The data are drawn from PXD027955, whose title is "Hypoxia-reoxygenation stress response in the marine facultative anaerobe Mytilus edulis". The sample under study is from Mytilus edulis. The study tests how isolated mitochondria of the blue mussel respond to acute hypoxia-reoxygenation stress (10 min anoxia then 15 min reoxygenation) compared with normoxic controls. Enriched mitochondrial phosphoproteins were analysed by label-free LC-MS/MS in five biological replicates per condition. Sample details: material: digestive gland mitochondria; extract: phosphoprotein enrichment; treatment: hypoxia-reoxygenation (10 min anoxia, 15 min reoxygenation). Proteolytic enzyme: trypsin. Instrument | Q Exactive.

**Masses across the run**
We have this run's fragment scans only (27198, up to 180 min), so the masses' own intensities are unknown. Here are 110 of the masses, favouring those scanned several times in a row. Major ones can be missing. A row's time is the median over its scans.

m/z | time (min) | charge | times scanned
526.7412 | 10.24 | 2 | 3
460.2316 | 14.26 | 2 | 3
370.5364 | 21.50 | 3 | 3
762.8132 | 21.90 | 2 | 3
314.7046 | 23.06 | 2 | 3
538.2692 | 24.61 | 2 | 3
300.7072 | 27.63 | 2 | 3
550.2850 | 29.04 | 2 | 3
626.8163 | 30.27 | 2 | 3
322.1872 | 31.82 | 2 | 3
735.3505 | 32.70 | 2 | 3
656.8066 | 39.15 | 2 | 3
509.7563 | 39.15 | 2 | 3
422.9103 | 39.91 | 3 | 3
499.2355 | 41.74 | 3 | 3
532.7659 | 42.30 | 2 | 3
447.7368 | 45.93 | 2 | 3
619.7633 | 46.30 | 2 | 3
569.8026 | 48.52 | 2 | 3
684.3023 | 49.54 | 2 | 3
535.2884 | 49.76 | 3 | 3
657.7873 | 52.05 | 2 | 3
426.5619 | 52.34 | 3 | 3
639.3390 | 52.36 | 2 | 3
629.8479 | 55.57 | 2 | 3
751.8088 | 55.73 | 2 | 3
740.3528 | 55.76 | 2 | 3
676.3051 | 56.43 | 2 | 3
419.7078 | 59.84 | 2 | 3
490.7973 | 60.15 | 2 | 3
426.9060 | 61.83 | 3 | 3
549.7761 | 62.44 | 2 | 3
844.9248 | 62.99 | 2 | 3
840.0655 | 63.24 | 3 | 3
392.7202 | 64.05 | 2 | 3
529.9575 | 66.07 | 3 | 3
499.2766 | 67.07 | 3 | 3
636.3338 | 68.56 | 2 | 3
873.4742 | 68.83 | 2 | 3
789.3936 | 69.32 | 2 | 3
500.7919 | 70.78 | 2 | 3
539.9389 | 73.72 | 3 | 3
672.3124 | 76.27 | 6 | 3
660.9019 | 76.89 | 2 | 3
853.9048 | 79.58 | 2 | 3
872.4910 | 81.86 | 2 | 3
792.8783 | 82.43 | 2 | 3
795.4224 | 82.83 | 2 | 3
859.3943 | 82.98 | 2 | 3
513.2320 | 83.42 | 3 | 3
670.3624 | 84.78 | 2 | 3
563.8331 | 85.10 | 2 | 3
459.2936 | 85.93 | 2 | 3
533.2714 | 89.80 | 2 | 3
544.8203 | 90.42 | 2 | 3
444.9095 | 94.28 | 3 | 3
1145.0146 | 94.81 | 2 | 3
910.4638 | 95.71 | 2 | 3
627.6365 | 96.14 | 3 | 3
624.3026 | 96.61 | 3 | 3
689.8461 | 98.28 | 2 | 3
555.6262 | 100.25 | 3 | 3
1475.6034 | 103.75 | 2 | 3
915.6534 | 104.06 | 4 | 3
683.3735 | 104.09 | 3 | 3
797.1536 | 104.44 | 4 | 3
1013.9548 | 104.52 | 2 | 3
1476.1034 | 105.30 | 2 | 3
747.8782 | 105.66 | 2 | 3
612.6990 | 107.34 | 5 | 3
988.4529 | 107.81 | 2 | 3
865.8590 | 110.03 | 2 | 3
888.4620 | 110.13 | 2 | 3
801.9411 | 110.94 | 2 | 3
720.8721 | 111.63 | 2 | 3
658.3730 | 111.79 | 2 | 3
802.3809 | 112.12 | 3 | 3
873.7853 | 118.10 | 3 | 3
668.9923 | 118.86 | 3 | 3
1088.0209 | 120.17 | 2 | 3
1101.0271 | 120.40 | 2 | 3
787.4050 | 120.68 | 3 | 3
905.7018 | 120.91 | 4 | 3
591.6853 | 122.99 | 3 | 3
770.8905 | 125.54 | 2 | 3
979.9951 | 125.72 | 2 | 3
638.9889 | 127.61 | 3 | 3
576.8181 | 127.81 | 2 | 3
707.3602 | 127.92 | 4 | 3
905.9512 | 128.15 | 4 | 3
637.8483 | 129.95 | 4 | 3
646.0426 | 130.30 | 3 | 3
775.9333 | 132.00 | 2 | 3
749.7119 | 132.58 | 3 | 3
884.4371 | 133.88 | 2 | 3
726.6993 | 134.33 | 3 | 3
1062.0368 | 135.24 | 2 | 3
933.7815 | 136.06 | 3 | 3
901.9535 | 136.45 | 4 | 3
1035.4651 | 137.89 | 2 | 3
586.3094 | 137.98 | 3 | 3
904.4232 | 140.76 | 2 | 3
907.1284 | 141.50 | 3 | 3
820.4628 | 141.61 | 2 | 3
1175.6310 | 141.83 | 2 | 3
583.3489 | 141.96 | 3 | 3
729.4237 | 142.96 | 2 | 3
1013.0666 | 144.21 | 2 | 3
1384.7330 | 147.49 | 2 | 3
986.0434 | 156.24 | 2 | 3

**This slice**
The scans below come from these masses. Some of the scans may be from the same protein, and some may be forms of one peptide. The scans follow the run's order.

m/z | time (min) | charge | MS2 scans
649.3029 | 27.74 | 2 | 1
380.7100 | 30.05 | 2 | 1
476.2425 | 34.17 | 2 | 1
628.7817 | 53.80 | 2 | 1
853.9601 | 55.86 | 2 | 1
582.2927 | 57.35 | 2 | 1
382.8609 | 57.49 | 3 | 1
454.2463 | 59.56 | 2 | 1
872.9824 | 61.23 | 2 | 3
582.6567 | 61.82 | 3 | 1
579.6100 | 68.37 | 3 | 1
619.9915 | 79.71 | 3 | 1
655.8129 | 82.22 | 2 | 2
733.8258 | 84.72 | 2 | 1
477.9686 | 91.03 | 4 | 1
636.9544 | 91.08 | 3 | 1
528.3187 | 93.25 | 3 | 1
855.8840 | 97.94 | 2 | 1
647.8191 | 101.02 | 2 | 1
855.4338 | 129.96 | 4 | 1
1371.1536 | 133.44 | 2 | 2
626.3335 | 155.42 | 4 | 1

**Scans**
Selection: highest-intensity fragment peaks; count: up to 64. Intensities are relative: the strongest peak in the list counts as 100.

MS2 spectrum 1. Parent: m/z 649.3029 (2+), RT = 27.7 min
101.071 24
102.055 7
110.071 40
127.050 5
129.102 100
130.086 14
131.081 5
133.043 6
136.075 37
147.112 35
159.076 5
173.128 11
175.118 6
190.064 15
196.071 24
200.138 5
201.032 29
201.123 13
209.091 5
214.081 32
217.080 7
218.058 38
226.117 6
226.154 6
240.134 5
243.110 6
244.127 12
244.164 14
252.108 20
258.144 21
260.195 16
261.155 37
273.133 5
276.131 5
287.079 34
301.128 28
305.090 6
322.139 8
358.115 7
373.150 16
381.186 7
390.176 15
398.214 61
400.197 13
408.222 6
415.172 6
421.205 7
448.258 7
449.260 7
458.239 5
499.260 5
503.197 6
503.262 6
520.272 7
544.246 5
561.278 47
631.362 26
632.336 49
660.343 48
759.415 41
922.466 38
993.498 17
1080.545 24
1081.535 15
Identified fragments: 147.112 [y1], 261.155 [y2], 398.214 [y3], 561.278 [y4], 660.343 [y5], 759.415 [y6], 922.466 [y7], 993.498 [y8], 1080.545 [y9], 218.058 [b2], 305.090 [b3], 129.102 [y1-18], 130.086 [y1-17], 244.127 [y2-17], 381.186 [y3-17], 544.246 [y4-17], 287.079 [b3-18], 358.115 [b4-18], 190.064 [a2], 131.081 [internal-SA-28], 159.076 [internal-SA], 252.108 [internal-HN], 273.133 [internal-YH-28], 301.128 [internal-YH], 322.139 [internal-SAY], 400.197 [internal-VYH], 415.172 [internal-YHN], 421.205 [internal-SAYV], 110.071 [H immonium], 133.043 [C(cam) immonium], 136.075 [Y immonium]
Sequence: GC[Carbamidomethyl]SAYVVYHNK (near certain)
Protein: GPAT3_4 (MEDL_2351, A0A8S3PYT2)

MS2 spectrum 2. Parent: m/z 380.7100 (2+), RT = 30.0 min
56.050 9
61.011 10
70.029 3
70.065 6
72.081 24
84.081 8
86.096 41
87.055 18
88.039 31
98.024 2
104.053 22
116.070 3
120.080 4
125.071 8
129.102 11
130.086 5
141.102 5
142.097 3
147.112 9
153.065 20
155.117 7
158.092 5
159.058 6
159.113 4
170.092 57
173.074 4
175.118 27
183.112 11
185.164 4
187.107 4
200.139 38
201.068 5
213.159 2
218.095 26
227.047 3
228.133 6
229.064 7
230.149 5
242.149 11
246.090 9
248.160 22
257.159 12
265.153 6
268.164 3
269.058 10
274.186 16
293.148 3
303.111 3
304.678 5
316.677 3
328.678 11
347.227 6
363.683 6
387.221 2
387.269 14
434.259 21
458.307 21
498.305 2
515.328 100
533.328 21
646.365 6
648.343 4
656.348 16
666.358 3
Identified fragments: 175.118 [y1], 274.186 [y2], 387.269 [y3], 458.307 [y4], 515.328 [y5], 646.365 [y6], 246.090 [b2], 303.111 [b3], 158.092 [y1-17], 257.159 [y2-17], 498.305 [y5-17], 229.064 [b2-17], 87.055 [a1], 218.095 [a2], 185.164 [internal-IV-28], 213.159 [internal-IV], 242.149 [internal-GAI], 72.081 [V immonium], 86.096 [L/I immonium], 104.053 [M immonium]
Sequence: NMGAIVR (near certain)
Protein: proton-translocating NAD(P)(+) transhydrogenase (MEDL_67660, A0A8S3VMN0)

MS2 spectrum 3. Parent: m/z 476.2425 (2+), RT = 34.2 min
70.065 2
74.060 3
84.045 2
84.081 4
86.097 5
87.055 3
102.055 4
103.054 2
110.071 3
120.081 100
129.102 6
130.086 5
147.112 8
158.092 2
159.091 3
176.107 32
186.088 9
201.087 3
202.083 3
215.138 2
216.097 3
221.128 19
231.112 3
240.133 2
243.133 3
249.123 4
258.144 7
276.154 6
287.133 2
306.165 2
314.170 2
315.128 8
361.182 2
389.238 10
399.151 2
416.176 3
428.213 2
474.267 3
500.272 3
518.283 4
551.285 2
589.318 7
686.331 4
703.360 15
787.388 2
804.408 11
Identified fragments: 147.112 [y1], 276.154 [y2], 389.238 [y3], 518.283 [y4], 589.318 [y5], 703.360 [y6], 804.408 [y7], 249.123 [b2], 129.102 [y1-18], 130.086 [y1-17], 258.144 [y2-18], 500.272 [y4-18], 686.331 [y6-17], 787.388 [y7-17], 231.112 [b2-18], 221.128 [a2], 158.092 [internal-NA-28], 186.088 [internal-NA], 201.087 [internal-AE], 215.138 [internal-EL-28], 216.097 [internal-TN], 243.133 [internal-EL], 287.133 [internal-TNA], 314.170 [internal-AEL], 315.128 [internal-NAE], 416.176 [internal-TNAE], 428.213 [internal-NAEL], 74.060 [T immonium], 84.045 [E-18 immonium], 84.081 [K-17 immonium], 86.097 [L/I immonium], 87.055 [N immonium], 102.055 [E immonium], 120.081 [F immonium]
Sequence: FTNAELEK (near certain)
Protein: proton-translocating NAD(P)(+) transhydrogenase (MEDL_67660, A0A8S3VMN0)

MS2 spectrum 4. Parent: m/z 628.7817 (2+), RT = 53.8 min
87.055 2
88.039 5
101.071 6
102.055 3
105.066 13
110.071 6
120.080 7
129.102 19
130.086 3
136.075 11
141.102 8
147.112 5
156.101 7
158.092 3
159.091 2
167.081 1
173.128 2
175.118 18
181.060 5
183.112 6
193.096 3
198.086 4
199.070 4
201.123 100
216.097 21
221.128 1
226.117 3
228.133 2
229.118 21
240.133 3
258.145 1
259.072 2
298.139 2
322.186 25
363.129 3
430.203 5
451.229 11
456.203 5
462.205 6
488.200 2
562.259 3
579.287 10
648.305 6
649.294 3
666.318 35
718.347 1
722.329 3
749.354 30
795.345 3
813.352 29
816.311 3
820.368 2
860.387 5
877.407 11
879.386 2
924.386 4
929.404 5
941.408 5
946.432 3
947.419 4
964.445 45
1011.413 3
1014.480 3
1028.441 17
Identified fragments: 175.118 [y1], 322.186 [y2], 451.229 [y3], 579.287 [y4], 666.318 [y5], 813.352 [y6], 941.408 [y7], 1028.441 [y8], 229.118 [b2], 158.092 [y1-17], 562.259 [y4-17], 648.305 [y5-18], 649.294 [y5-17], 749.354 [y6-64], 795.345 [y6-18], 877.407 [y7-64], 924.386 [y7-17], 462.205 [y7-18^2], 964.445 [y8-64], 1011.413 [y8-17], 298.139 [b3-18], 88.039 [a1], 201.123 [a2], 198.086 [internal-SQ-18], 216.097 [internal-SQ], 363.129 [internal-SQM[Oxidation]], 101.071 [Q immonium], 102.055 [E immonium], 120.080 [F immonium]
Sequence: DISQM[Oxidation]SQEFR (near certain)
Protein: proton-translocating NAD(P)(+) transhydrogenase (MEDL_67660, A0A8S3VMN0)

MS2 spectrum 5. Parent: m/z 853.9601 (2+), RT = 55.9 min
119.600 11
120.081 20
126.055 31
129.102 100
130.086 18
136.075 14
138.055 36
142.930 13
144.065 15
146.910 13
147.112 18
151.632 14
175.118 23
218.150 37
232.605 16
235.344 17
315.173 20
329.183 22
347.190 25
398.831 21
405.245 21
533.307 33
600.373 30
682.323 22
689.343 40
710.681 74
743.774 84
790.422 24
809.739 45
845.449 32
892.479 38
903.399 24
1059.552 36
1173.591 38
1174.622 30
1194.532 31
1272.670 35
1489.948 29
Identified fragments: 147.112 [y1], 218.150 [y2], 347.190 [y3], 689.343 [y7], 1059.552 [y10], 1173.591 [y11], 1272.670 [y12], 533.307 [b5], 129.102 [y1-18], 130.086 [y1-17], 329.183 [y3-18], 120.081 [F immonium]
Sequence: KGFTVNIEKDAGVEAK as its M+1 isotope (very likely)
Protein: proton-translocating NAD(P)(+) transhydrogenase (MEDL_67660, A0A8S3VMN0)

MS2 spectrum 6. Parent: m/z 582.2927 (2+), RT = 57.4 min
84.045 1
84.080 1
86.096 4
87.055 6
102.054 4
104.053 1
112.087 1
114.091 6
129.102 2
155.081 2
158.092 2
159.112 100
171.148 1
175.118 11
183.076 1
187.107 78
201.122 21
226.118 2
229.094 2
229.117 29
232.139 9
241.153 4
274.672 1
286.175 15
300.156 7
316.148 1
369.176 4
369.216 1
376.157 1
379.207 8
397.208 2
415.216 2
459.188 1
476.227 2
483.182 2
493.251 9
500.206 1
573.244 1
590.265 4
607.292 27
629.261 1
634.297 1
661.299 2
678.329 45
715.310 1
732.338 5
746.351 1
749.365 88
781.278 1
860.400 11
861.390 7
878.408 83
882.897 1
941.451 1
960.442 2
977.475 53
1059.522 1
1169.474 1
Identified fragments: 175.118 [y1], 232.139 [y2], 379.207 [y3], 493.251 [y4], 607.292 [y5], 678.329 [y6], 749.365 [y7], 878.408 [y8], 977.475 [y9], 187.107 [b2], 286.175 [b3], 415.216 [b4], 158.092 [y1-17], 476.227 [y4-17], 590.265 [y5-17], 661.299 [y6-17], 732.338 [y7-17], 860.400 [y8-18], 960.442 [y9-17], 1059.522 [y10-17], 397.208 [b4-18], 159.112 [a2], 201.122 [internal-VE-28], 229.094 [internal-NN], 229.117 [internal-VE], 300.156 [internal-VEA], 376.157 [internal-NNF], 84.045 [E-18 immonium], 87.055 [N immonium], 102.054 [E immonium], 112.087 [R-17 immonium]
Sequence: SVVEAANNFGR (near certain)
Protein: proton-translocating NAD(P)(+) transhydrogenase (MEDL_67660, A0A8S3VMN0)

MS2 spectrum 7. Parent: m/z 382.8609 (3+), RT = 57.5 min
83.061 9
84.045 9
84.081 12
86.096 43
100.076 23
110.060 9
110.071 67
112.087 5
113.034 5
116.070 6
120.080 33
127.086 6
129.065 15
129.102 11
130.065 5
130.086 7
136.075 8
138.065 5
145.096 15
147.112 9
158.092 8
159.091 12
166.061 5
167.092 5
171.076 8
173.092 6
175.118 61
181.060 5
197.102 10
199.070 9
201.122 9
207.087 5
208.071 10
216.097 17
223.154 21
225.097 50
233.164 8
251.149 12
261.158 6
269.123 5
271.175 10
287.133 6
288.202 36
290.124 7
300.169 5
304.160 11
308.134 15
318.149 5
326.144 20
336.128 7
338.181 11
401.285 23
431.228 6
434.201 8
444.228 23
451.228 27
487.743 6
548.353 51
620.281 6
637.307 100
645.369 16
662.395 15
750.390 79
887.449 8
Identified fragments: 175.118 [y1], 304.160 [y2], 451.228 [y3], 637.307 [y4], 750.390 [y5], 887.449 [y6], 444.228 [y6^2], 487.743 [y7^2], 173.092 [b2], 158.092 [y1-17], 287.133 [y2-17], 434.201 [y3-17], 620.281 [y4-17], 145.096 [a2], 197.102 [internal-SH-28], 207.087 [internal-SH-18], 223.154 [internal-HI-28], 225.097 [internal-SH], 251.149 [internal-HI], 300.169 [internal-IW], 308.134 [internal-TSH-18], 326.144 [internal-TSH], 338.181 [internal-SHI], 84.045 [E-18 immonium], 86.096 [L/I immonium], 110.071 [H immonium], 112.087 [R-17 immonium], 120.080 [F immonium], 159.091 [W immonium]
Sequence: ATSHIWFER (near certain)
Protein: GPAT3_4 (MEDL_2351, A0A8S3PYT2)

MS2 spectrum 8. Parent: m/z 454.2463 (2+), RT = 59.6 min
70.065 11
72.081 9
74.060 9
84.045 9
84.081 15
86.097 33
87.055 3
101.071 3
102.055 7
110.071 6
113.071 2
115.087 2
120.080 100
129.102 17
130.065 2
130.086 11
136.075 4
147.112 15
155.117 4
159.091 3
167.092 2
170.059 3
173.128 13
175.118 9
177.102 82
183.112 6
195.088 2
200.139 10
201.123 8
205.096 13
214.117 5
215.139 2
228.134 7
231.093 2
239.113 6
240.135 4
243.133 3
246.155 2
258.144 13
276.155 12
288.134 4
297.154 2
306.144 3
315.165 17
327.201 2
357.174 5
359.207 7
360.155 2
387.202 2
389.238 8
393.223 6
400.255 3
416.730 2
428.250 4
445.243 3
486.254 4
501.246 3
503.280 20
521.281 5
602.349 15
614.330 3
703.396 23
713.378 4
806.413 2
Identified fragments: 147.112 [y1], 276.155 [y2], 389.238 [y3], 503.280 [y4], 602.349 [y5], 703.396 [y6], 205.096 [b2], 306.144 [b3], 129.102 [y1-18], 130.086 [y1-17], 258.144 [y2-18], 486.254 [y4-17], 416.730 [y7-18^2], 288.134 [b3-18], 387.202 [b4-18], 501.246 [b5-18], 614.330 [b6-18], 177.102 [a2], 445.243 [prec-18^2], 173.128 [internal-TV-28], 183.112 [internal-TV-18], 200.139 [internal-NI-28], 201.123 [internal-TV], 214.117 [internal-VN], 215.139 [internal-IE-28], 228.134 [internal-NI], 243.133 [internal-IE], 297.154 [internal-TVN-18], 315.165 [internal-TVN], 327.201 [internal-VNI], 357.174 [internal-NIE], 428.250 [internal-TVNI], 72.081 [V immonium], 74.060 [T immonium], 84.045 [E-18 immonium], 84.081 [K-17 immonium], 86.097 [L/I immonium], 87.055 [N immonium], 102.055 [E immonium], 120.080 [F immonium]
Sequence: GFTVNIEK (near certain)
Protein: proton-translocating NAD(P)(+) transhydrogenase (MEDL_67660, A0A8S3VMN0)

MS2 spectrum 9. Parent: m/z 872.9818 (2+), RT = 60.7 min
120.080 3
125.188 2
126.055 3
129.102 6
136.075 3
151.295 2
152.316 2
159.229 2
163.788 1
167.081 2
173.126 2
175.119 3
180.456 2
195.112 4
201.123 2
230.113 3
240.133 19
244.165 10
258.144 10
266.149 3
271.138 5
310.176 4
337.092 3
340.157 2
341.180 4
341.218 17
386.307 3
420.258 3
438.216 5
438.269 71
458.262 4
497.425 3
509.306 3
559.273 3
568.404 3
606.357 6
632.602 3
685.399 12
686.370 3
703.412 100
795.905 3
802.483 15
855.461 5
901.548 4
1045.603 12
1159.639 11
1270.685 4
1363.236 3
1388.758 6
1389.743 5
Identified fragments: 244.165 [y2], 341.218 [y3], 438.269 [y4], 509.306 [y5], 606.357 [y6], 703.412 [y7], 802.483 [y8], 901.548 [y9], 1045.603 [y11], 1159.639 [y12], 1388.758 [y14], 258.144 [b3], 458.262 [b5], 129.102 [y1-18], 420.258 [y4-18], 1270.685 [y13-17], 686.370 [y14-17^2], 240.133 [b3-18], 173.126 [internal-SI-28], 195.112 [internal-PP], 201.123 [internal-SI], 230.113 [internal-TQ], 266.149 [internal-PPA]
Sequence: GSIVTQNGSVVPPAPPPK (near certain)
Protein: proton-translocating NAD(P)(+) transhydrogenase (MEDL_67660, A0A8S3VMN0)

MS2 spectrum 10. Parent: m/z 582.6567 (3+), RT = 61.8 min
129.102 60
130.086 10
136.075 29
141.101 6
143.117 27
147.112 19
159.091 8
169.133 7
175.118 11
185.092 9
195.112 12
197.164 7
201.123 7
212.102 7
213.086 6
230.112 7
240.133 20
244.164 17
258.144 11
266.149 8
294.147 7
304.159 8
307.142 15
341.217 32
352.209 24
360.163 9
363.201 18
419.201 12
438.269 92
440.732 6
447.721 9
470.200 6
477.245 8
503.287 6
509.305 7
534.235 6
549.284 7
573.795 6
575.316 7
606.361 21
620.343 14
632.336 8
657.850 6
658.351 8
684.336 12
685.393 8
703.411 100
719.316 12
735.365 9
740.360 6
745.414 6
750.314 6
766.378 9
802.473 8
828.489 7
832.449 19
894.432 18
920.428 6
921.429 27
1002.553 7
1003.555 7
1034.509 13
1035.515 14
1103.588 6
Identified fragments: 147.112 [y1], 244.164 [y2], 341.217 [y3], 438.269 [y4], 509.305 [y5], 606.361 [y6], 703.411 [y7], 352.209 [y7^2], 802.473 [y8], 258.144 [b3], 129.102 [y1-18], 130.086 [y1-17], 240.133 [b3-18], 740.360 [b8-17], 266.149 [internal-PPA], 363.201 [internal-PPAP]
Sequence: GSIVTQNGSVVPPAPPPK as its M+1 isotope (likely); GSIVTQN[Deamidated]GSVVPPAPPPK (long shot)
Protein: proton-translocating NAD(P)(+) transhydrogenase (MEDL_67660, A0A8S3VMN0)

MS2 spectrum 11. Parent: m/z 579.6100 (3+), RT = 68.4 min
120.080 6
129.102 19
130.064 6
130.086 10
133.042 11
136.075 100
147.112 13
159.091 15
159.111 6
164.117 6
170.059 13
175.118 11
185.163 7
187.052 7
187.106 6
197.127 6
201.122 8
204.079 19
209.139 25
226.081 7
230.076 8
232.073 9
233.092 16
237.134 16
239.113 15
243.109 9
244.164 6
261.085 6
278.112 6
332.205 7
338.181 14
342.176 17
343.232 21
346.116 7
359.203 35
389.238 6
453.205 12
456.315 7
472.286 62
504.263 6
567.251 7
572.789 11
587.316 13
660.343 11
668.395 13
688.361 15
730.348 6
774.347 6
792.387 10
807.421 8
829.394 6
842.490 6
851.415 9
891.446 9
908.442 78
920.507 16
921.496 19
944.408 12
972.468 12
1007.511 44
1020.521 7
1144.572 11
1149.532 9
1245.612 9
Identified fragments: 175.118 [y1], 359.203 [y3], 472.286 [y4], 587.316 [y5], 688.361 [y6], 851.415 [y7], 908.442 [y8], 1007.511 [y9], 504.263 [y9^2], 1144.572 [y10], 572.789 [y10^2], 1245.612 [y11], 278.112 [b2], 342.176 [y3-17], 261.085 [b2-17], 567.251 [b10-17^2], 201.122 [internal-VT], 209.139 [internal-HV-28], 230.076 [internal-ND], 237.134 [internal-HV], 239.113 [internal-TH], 338.181 [internal-VTH], 453.205 [internal-DVTH], 136.075 [Y immonium]
Sequence: YNDVTHVGYTDLPSR (near certain)
Protein: proton-translocating NAD(P)(+) transhydrogenase (MEDL_67660, A0A8S3VMN0)

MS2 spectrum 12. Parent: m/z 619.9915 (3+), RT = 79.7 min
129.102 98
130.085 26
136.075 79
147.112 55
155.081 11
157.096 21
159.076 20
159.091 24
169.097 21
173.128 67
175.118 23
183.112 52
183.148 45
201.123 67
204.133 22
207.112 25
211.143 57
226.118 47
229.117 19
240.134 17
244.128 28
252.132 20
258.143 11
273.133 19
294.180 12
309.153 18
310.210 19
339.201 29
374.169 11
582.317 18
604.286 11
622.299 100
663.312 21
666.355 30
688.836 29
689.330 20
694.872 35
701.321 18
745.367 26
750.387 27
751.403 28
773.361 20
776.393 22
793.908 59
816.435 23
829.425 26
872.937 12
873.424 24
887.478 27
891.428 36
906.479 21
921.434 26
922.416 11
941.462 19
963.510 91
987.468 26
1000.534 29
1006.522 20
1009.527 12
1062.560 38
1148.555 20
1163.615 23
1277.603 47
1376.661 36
Identified fragments: 147.112 [y1], 663.312 [y5], 776.393 [y6], 891.428 [y7], 1148.555 [y9], 1277.603 [y10], 1376.661 [y11], 688.836 [y11^2], 745.367 [y12^2], 793.908 [y13^2], 829.425 [y14^2], 872.937 [y15^2], 201.123 [b2], 129.102 [y1-18], 130.085 [y1-17], 258.143 [y2-18], 183.112 [b2-18], 173.128 [a2], 310.210 [internal-PLV]
Sequence: LSAPLVEEKDINC[Carbamidomethyl]LEK (near certain)
Protein: NPC1 (MEDL_44549, A0A8S3TDE6)

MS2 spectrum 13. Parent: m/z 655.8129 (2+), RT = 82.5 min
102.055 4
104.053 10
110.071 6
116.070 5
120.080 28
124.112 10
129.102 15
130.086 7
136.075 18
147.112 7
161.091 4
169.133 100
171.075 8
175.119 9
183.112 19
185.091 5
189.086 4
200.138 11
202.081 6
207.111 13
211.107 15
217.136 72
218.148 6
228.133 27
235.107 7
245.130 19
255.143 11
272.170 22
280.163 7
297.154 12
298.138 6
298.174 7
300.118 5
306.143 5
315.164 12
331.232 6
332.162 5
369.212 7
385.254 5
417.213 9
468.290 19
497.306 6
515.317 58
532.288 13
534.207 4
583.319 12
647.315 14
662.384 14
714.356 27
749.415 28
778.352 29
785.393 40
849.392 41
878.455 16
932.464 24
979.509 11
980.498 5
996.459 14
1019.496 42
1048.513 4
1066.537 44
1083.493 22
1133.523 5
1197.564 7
Identified fragments: 175.119 [y1], 272.170 [y2], 385.254 [y3], 532.288 [y4], 647.315 [y5], 778.352 [y6], 849.392 [y7], 996.459 [y8], 1083.493 [y9], 228.133 [b2], 315.164 [b3], 255.143 [y2-17], 468.290 [y4-64], 583.319 [y5-64], 714.356 [y6-64], 785.393 [y7-64], 932.464 [y8-64], 1019.496 [y9-64], 211.107 [b2-17], 297.154 [b3-18], 298.138 [b3-17], 200.138 [a2], 306.143 [internal-SFA], 104.053 [M immonium], 120.080 [F immonium]
Sequence: LNSFAMDM[Oxidation]IPR (near certain)
Protein: proton-translocating NAD(P)(+) transhydrogenase (MEDL_67660, A0A8S3VMN0)
Probably co-isolated: LMSTESFPSLAK [z=2] - 147.112 [y1], 218.148 [y2], 245.130 [b2], 331.232 [y3], 332.162 [b3], 515.317 [y5], 662.384 [y6], 749.415 [y7], 878.455 [y8], 979.509 [y9], 1066.537 [y10]

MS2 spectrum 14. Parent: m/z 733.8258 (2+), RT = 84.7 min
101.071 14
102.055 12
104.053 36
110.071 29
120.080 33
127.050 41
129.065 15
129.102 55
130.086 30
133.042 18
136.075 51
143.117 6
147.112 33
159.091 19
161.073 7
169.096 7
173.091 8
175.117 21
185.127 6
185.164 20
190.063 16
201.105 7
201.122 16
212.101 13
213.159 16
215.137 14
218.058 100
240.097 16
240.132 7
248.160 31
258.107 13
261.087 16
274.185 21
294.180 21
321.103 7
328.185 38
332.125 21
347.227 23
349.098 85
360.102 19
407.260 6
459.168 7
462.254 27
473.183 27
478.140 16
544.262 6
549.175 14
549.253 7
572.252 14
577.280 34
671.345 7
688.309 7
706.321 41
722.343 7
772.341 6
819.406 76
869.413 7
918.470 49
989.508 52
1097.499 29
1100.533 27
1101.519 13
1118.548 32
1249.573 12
Identified fragments: 147.112 [y1], 248.160 [y2], 347.227 [y3], 462.254 [y4], 577.280 [y5], 706.321 [y6], 819.406 [y7], 918.470 [y8], 989.508 [y9], 1118.548 [y10], 218.058 [b2], 349.098 [b3], 478.140 [b4], 549.175 [b5], 129.102 [y1-18], 130.086 [y1-17], 688.309 [y6-18], 1100.533 [y10-18], 1101.519 [y10-17], 133.042 [a1], 190.063 [a2], 321.103 [a3], 185.164 [internal-VI-28], 201.122 [internal-VT], 213.159 [internal-VI], 261.087 [internal-ME], 332.125 [internal-MEA], 360.102 [internal-EDD], 459.168 [internal-EDDV], 473.183 [internal-IEDD], 102.055 [E immonium], 104.053 [M immonium]
Sequence: C[Carbamidomethyl]GMEAVIEDDVTK (near certain)
Protein: GPAT3_4 (MEDL_2351, A0A8S3PYT2)

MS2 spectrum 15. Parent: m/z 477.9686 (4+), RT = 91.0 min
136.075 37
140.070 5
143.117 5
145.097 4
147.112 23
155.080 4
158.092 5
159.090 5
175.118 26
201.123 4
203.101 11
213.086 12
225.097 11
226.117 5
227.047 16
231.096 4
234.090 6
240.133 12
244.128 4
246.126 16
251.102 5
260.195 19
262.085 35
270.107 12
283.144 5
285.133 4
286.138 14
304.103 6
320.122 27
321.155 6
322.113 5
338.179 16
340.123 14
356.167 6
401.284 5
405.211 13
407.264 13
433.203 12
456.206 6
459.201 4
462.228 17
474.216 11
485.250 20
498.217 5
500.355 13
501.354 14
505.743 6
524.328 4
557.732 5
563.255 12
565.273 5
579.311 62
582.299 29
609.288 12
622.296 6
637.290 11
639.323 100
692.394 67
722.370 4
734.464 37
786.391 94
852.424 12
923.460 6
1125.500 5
Identified fragments: 175.118 [y1], 338.179 [y2], 485.250 [y3], 582.299 [y4], 639.323 [y5], 786.391 [y6], 923.460 [y7], 462.228 [y7^2], 505.743 [y8^2], 1125.500 [y9], 563.255 [y9^2], 231.096 [b2], 474.216 [b4], 637.290 [b5], 158.092 [y1-17], 321.155 [y2-17], 565.273 [y4-17], 283.144 [y4-17^2], 622.296 [y5-17], 213.086 [b2-18], 456.206 [b4-18], 203.101 [a2], 609.288 [a5], 155.080 [internal-GP], 225.097 [internal-SH], 244.128 [internal-KD], 285.133 [internal-HF], 322.113 [internal-DSH-18], 340.123 [internal-DSH], 136.075 [Y immonium]
Sequence: TEKDYFDSHFGPFYR (near certain)
Protein: NPC1 (MEDL_44549, A0A8S3TDE6)

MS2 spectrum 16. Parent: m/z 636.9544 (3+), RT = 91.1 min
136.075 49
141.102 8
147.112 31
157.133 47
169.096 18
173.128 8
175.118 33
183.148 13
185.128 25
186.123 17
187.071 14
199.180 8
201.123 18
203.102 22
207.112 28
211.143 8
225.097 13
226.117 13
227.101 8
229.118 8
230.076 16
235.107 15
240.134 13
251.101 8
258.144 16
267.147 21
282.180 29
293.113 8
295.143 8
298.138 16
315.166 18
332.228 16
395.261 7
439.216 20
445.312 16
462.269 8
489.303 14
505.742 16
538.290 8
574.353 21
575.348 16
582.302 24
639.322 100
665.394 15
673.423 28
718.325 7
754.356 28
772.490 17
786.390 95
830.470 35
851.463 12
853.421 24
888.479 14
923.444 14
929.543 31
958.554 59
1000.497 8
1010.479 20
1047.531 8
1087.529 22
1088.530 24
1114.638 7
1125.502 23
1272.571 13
The same neutral mass as scan 15, at another charge and at about the same time. Recurring here: that scan's y1, y4, y5, y6, y7, y8^2 and y9.
Identified fragments: 175.118 [y1], 582.302 [y4], 639.322 [y5], 786.390 [y6], 923.444 [y7], 1010.479 [y8], 505.742 [y8^2], 1125.502 [y9], 1272.571 [y10], 718.325 [y11^2], 203.102 [a2], 136.075 [Y immonium]
Sequence: TEKDYFDSHFGPFYR (near certain)
Protein: NPC1 (MEDL_44549, A0A8S3TDE6)

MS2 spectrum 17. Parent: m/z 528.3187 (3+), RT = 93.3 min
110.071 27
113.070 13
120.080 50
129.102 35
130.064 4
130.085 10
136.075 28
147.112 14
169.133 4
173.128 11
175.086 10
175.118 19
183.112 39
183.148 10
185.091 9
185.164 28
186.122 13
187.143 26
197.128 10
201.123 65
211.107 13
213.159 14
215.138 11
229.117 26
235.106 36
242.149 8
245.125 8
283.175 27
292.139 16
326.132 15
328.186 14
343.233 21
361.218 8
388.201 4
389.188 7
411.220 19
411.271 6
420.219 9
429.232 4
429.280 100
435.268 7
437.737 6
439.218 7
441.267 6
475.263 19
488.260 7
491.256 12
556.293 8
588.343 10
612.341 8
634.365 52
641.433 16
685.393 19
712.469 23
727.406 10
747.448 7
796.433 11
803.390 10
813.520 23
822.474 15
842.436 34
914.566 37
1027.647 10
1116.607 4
Identified fragments: 147.112 [y1], 429.280 [y4], 641.433 [y6], 712.469 [y7], 813.520 [y8], 914.566 [y9], 1027.647 [y10], 229.117 [b2], 556.293 [b5], 129.102 [y1-18], 130.085 [y1-17], 411.271 [y4-18], 211.107 [b2-18], 326.132 [b3-18], 439.218 [b4-18], 201.123 [a2], 283.175 [internal-PGK], 328.186 [internal-VDI], 441.267 [internal-DIVI]
Sequence: EVDIVITTALVPGKK (near certain)
Protein: proton-translocating NAD(P)(+) transhydrogenase (MEDL_67660, A0A8S3VMN0)

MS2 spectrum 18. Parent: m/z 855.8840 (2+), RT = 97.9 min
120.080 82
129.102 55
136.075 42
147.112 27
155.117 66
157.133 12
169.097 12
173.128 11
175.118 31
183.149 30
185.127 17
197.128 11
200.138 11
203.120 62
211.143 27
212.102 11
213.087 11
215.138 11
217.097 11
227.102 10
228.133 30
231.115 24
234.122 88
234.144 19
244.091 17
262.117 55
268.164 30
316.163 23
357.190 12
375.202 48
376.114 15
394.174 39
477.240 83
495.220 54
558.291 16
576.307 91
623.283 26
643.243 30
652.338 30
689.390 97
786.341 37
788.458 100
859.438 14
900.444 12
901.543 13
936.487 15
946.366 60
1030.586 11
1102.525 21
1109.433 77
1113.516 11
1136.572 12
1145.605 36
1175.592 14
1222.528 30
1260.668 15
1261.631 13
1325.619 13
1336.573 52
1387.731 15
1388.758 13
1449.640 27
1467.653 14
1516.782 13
Identified fragments: 147.112 [y1], 234.144 [y2], 394.174 [y3], 495.220 [y4], 623.283 [y5], 786.341 [y6], 946.366 [y7], 1109.433 [y8], 1222.528 [y9], 1336.573 [y10], 1449.640 [y11], 262.117 [b2], 375.202 [b3], 129.102 [y1-18], 357.190 [b3-18], 234.122 [a2], 120.080 [F immonium], 136.075 [Y immonium]
Sequence: NFLNLYC[Carbamidomethyl]YQTC[Carbamidomethyl]SK (near certain)
Protein: NPC1 (MEDL_44549, A0A8S3TDE6)

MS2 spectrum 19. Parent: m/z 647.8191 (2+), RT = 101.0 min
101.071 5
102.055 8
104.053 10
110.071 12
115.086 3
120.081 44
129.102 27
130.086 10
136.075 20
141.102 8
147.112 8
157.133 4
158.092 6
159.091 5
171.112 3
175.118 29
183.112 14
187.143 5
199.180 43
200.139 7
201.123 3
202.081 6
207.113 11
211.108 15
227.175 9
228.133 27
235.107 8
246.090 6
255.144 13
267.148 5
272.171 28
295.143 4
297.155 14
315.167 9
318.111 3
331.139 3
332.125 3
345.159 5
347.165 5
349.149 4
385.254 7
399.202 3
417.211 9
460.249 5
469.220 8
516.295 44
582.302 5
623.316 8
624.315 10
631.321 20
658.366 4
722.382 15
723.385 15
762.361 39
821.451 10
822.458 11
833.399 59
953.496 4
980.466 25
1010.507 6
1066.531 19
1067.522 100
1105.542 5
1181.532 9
Relative to scan 13, this peptide measures about 15.99 Da lighter. The peaks in common include scan 13's b2, b3, y1, y2 and y3. Shifted by that mass: that scan's y4 to 516.295, y5 to 631.321, y6 to 762.361, y7 to 833.399, y8 to 980.466.
Identified fragments: 175.118 [y1], 272.171 [y2], 385.254 [y3], 516.295 [y4], 631.321 [y5], 762.361 [y6], 833.399 [y7], 980.466 [y8], 1181.532 [y10], 228.133 [b2], 315.167 [b3], 158.092 [y1-17], 255.144 [y2-17], 211.108 [b2-17], 297.155 [b3-18], 200.139 [a2], 202.081 [internal-NS], 207.113 [internal-SF-28], 235.107 [internal-SF], 318.111 [internal-AMD], 331.139 [internal-NSF-18], 349.149 [internal-NSF], 104.053 [M immonium], 120.081 [F immonium]
Sequence: LNSFAMDMIPR (near certain)
Protein: proton-translocating NAD(P)(+) transhydrogenase (MEDL_67660, A0A8S3VMN0)

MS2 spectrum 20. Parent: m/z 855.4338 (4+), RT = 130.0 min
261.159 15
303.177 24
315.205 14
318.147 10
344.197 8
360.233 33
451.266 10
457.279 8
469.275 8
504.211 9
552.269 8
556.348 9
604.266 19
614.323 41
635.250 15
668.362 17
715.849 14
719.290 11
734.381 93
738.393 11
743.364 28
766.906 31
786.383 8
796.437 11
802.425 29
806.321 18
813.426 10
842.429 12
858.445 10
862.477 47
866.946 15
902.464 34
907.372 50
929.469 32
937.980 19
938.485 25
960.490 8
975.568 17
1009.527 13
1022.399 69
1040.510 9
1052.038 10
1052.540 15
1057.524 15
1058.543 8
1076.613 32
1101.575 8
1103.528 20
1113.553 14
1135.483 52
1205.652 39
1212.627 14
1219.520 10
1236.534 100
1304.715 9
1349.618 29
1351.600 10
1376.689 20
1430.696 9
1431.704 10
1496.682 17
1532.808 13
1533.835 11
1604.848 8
Identified fragments: 451.266 [y3], 734.381 [y6], 862.477 [y7], 975.568 [y8], 1076.613 [y9], 1205.652 [y10], 1304.715 [y11], 738.393 [y13^2], 1532.808 [y14], 766.906 [y14^2], 802.425 [y15^2], 866.946 [y16^2], 902.464 [y17^2], 937.980 [y18^2], 1052.038 [y20^2], 1101.575 [y21^2], 318.147 [b3], 504.211 [b5], 635.250 [b6], 1103.528 [b11], 552.269 [b11^2], 1430.696 [b14], 715.849 [b14^2], 1057.524 [b22^2], 858.445 [y16-17^2], 929.469 [y18-17^2], 938.485 [y18^2 M+1], 1052.540 [y20^2 M+1], 1431.704 [b14 M+1]
Sequence: AM[Oxidation]VDAMKPGSVIVDLAAEAGGNVETIKPGELYR as its M+1 isotope (very likely)
Protein: proton-translocating NAD(P)(+) transhydrogenase (MEDL_67660, A0A8S3VMN0)

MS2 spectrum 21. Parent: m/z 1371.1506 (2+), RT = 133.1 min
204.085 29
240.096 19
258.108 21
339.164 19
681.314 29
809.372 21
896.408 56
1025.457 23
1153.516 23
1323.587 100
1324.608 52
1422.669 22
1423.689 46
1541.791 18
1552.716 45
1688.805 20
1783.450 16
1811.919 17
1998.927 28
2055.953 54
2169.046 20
Identified fragments: 681.314 [y7], 809.372 [y9], 896.408 [y10], 1025.457 [y11], 1324.608 [y14], 1423.689 [y15], 1552.716 [y16], 1998.927 [y20], 2055.953 [y21], 2169.046 [y22], 258.108 [b2], 240.096 [b2-18], 339.164 [b3-18]
Sequence: EQVESLGGEFLEVGIQ[Deamidated]ESGAGEGGYAK (toss-up)
Protein: proton-translocating NAD(P)(+) transhydrogenase (MEDL_67660, A0A8S3VMN0), if the peptide is right

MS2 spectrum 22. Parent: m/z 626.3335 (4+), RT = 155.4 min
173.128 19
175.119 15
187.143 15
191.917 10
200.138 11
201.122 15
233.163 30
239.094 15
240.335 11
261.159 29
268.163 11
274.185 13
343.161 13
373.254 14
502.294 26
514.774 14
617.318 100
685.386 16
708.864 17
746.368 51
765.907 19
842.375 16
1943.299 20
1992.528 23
Identified fragments: 175.119 [y1], 274.185 [y2], 373.254 [y3], 502.294 [y4], 617.318 [y5], 746.368 [y6], 261.159 [b2], 233.163 [a2], 173.128 [internal-LS-28], 201.122 [internal-LS]
Sequence: FLLSIGEKEHFNINLEDEVVR as its M+1 isotope (likely); FLLSIGEKEHFN[Deamidated]INLEDEVVR (long shot)
Protein: proton-translocating NAD(P)(+) transhydrogenase (MEDL_67660, A0A8S3VMN0)

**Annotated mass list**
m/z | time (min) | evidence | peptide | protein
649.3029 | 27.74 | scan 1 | GC[Carbamidomethyl]SAYVVYHNK | GPAT3_4 (A0A8S3PYT2)
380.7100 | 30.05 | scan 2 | NMGAIVR | proton-translocating NAD(P)(+) transhydrogenase (A0A8S3VMN0)
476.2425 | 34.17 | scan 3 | FTNAELEK | proton-translocating NAD(P)(+) transhydrogenase (A0A8S3VMN0)
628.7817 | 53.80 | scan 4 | DISQM[Oxidation]SQEFR | proton-translocating NAD(P)(+) transhydrogenase (A0A8S3VMN0)
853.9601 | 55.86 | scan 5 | KGFTVNIEKDAGVEAK as its M+1 isotope | proton-translocating NAD(P)(+) transhydrogenase (A0A8S3VMN0)
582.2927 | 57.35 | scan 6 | SVVEAANNFGR | proton-translocating NAD(P)(+) transhydrogenase (A0A8S3VMN0)
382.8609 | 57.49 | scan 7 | ATSHIWFER | GPAT3_4 (A0A8S3PYT2)
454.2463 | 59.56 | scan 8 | GFTVNIEK | proton-translocating NAD(P)(+) transhydrogenase (A0A8S3VMN0)
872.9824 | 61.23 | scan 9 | GSIVTQNGSVVPPAPPPK | proton-translocating NAD(P)(+) transhydrogenase (A0A8S3VMN0)
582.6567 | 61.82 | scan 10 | GSIVTQNGSVVPPAPPPK as its M+1 isotope (uncertain) | proton-translocating NAD(P)(+) transhydrogenase (A0A8S3VMN0)
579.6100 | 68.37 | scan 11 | YNDVTHVGYTDLPSR | proton-translocating NAD(P)(+) transhydrogenase (A0A8S3VMN0)
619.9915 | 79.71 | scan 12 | LSAPLVEEKDINC[Carbamidomethyl]LEK | NPC1 (A0A8S3TDE6)
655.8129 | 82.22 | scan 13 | LNSFAMDM[Oxidation]IPR | proton-translocating NAD(P)(+) transhydrogenase (A0A8S3VMN0)
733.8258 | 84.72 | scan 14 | C[Carbamidomethyl]GMEAVIEDDVTK | GPAT3_4 (A0A8S3PYT2)
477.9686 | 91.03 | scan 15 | TEKDYFDSHFGPFYR | NPC1 (A0A8S3TDE6)
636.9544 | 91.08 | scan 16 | TEKDYFDSHFGPFYR | NPC1 (A0A8S3TDE6)
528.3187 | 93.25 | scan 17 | EVDIVITTALVPGKK | proton-translocating NAD(P)(+) transhydrogenase (A0A8S3VMN0)
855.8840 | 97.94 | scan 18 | NFLNLYC[Carbamidomethyl]YQTC[Carbamidomethyl]SK | NPC1 (A0A8S3TDE6)
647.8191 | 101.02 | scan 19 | LNSFAMDMIPR | proton-translocating NAD(P)(+) transhydrogenase (A0A8S3VMN0)
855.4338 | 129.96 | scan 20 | AM[Oxidation]VDAMKPGSVIVDLAAEAGGNVETIKPGELYR as its M+1 isotope | proton-translocating NAD(P)(+) transhydrogenase (A0A8S3VMN0)
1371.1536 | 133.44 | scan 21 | EQVESLGGEFLEVGIQ[Deamidated]ESGAGEGGYAK (only a guess) | proton-translocating NAD(P)(+) transhydrogenase (A0A8S3VMN0), if the peptide is right
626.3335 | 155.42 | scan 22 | FLLSIGEKEHFNINLEDEVVR as its M+1 isotope (uncertain) | proton-translocating NAD(P)(+) transhydrogenase (A0A8S3VMN0)

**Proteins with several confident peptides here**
- Scans 1, 7 and 14: 3 peptides of GPAT3_4 (MEDL_2351, A0A8S3PYT2). These scans cover residues 121-133, 224-234 and 283-291 of its 448 residues.
- Scans 2, 3, 4, 5, 6, 8, 9, 10, 11, 13, 17, 19, 20 and 22: 12 peptides of proton-translocating NAD(P)(+) transhydrogenase (MEDL_67660, A0A8S3VMN0). These scans cover residues 80-103, 161-171, 192-202, 237-243, 280-289, 302-316, 324-371 and 387-425 of its 665 residues. Scan 21 may belong here too.
- Scans 12, 15, 16 and 18: 3 peptides of NPC1 (MEDL_44549, A0A8S3TDE6). These scans cover residues 124-136, 353-368 and 432-446 of its 1317 residues.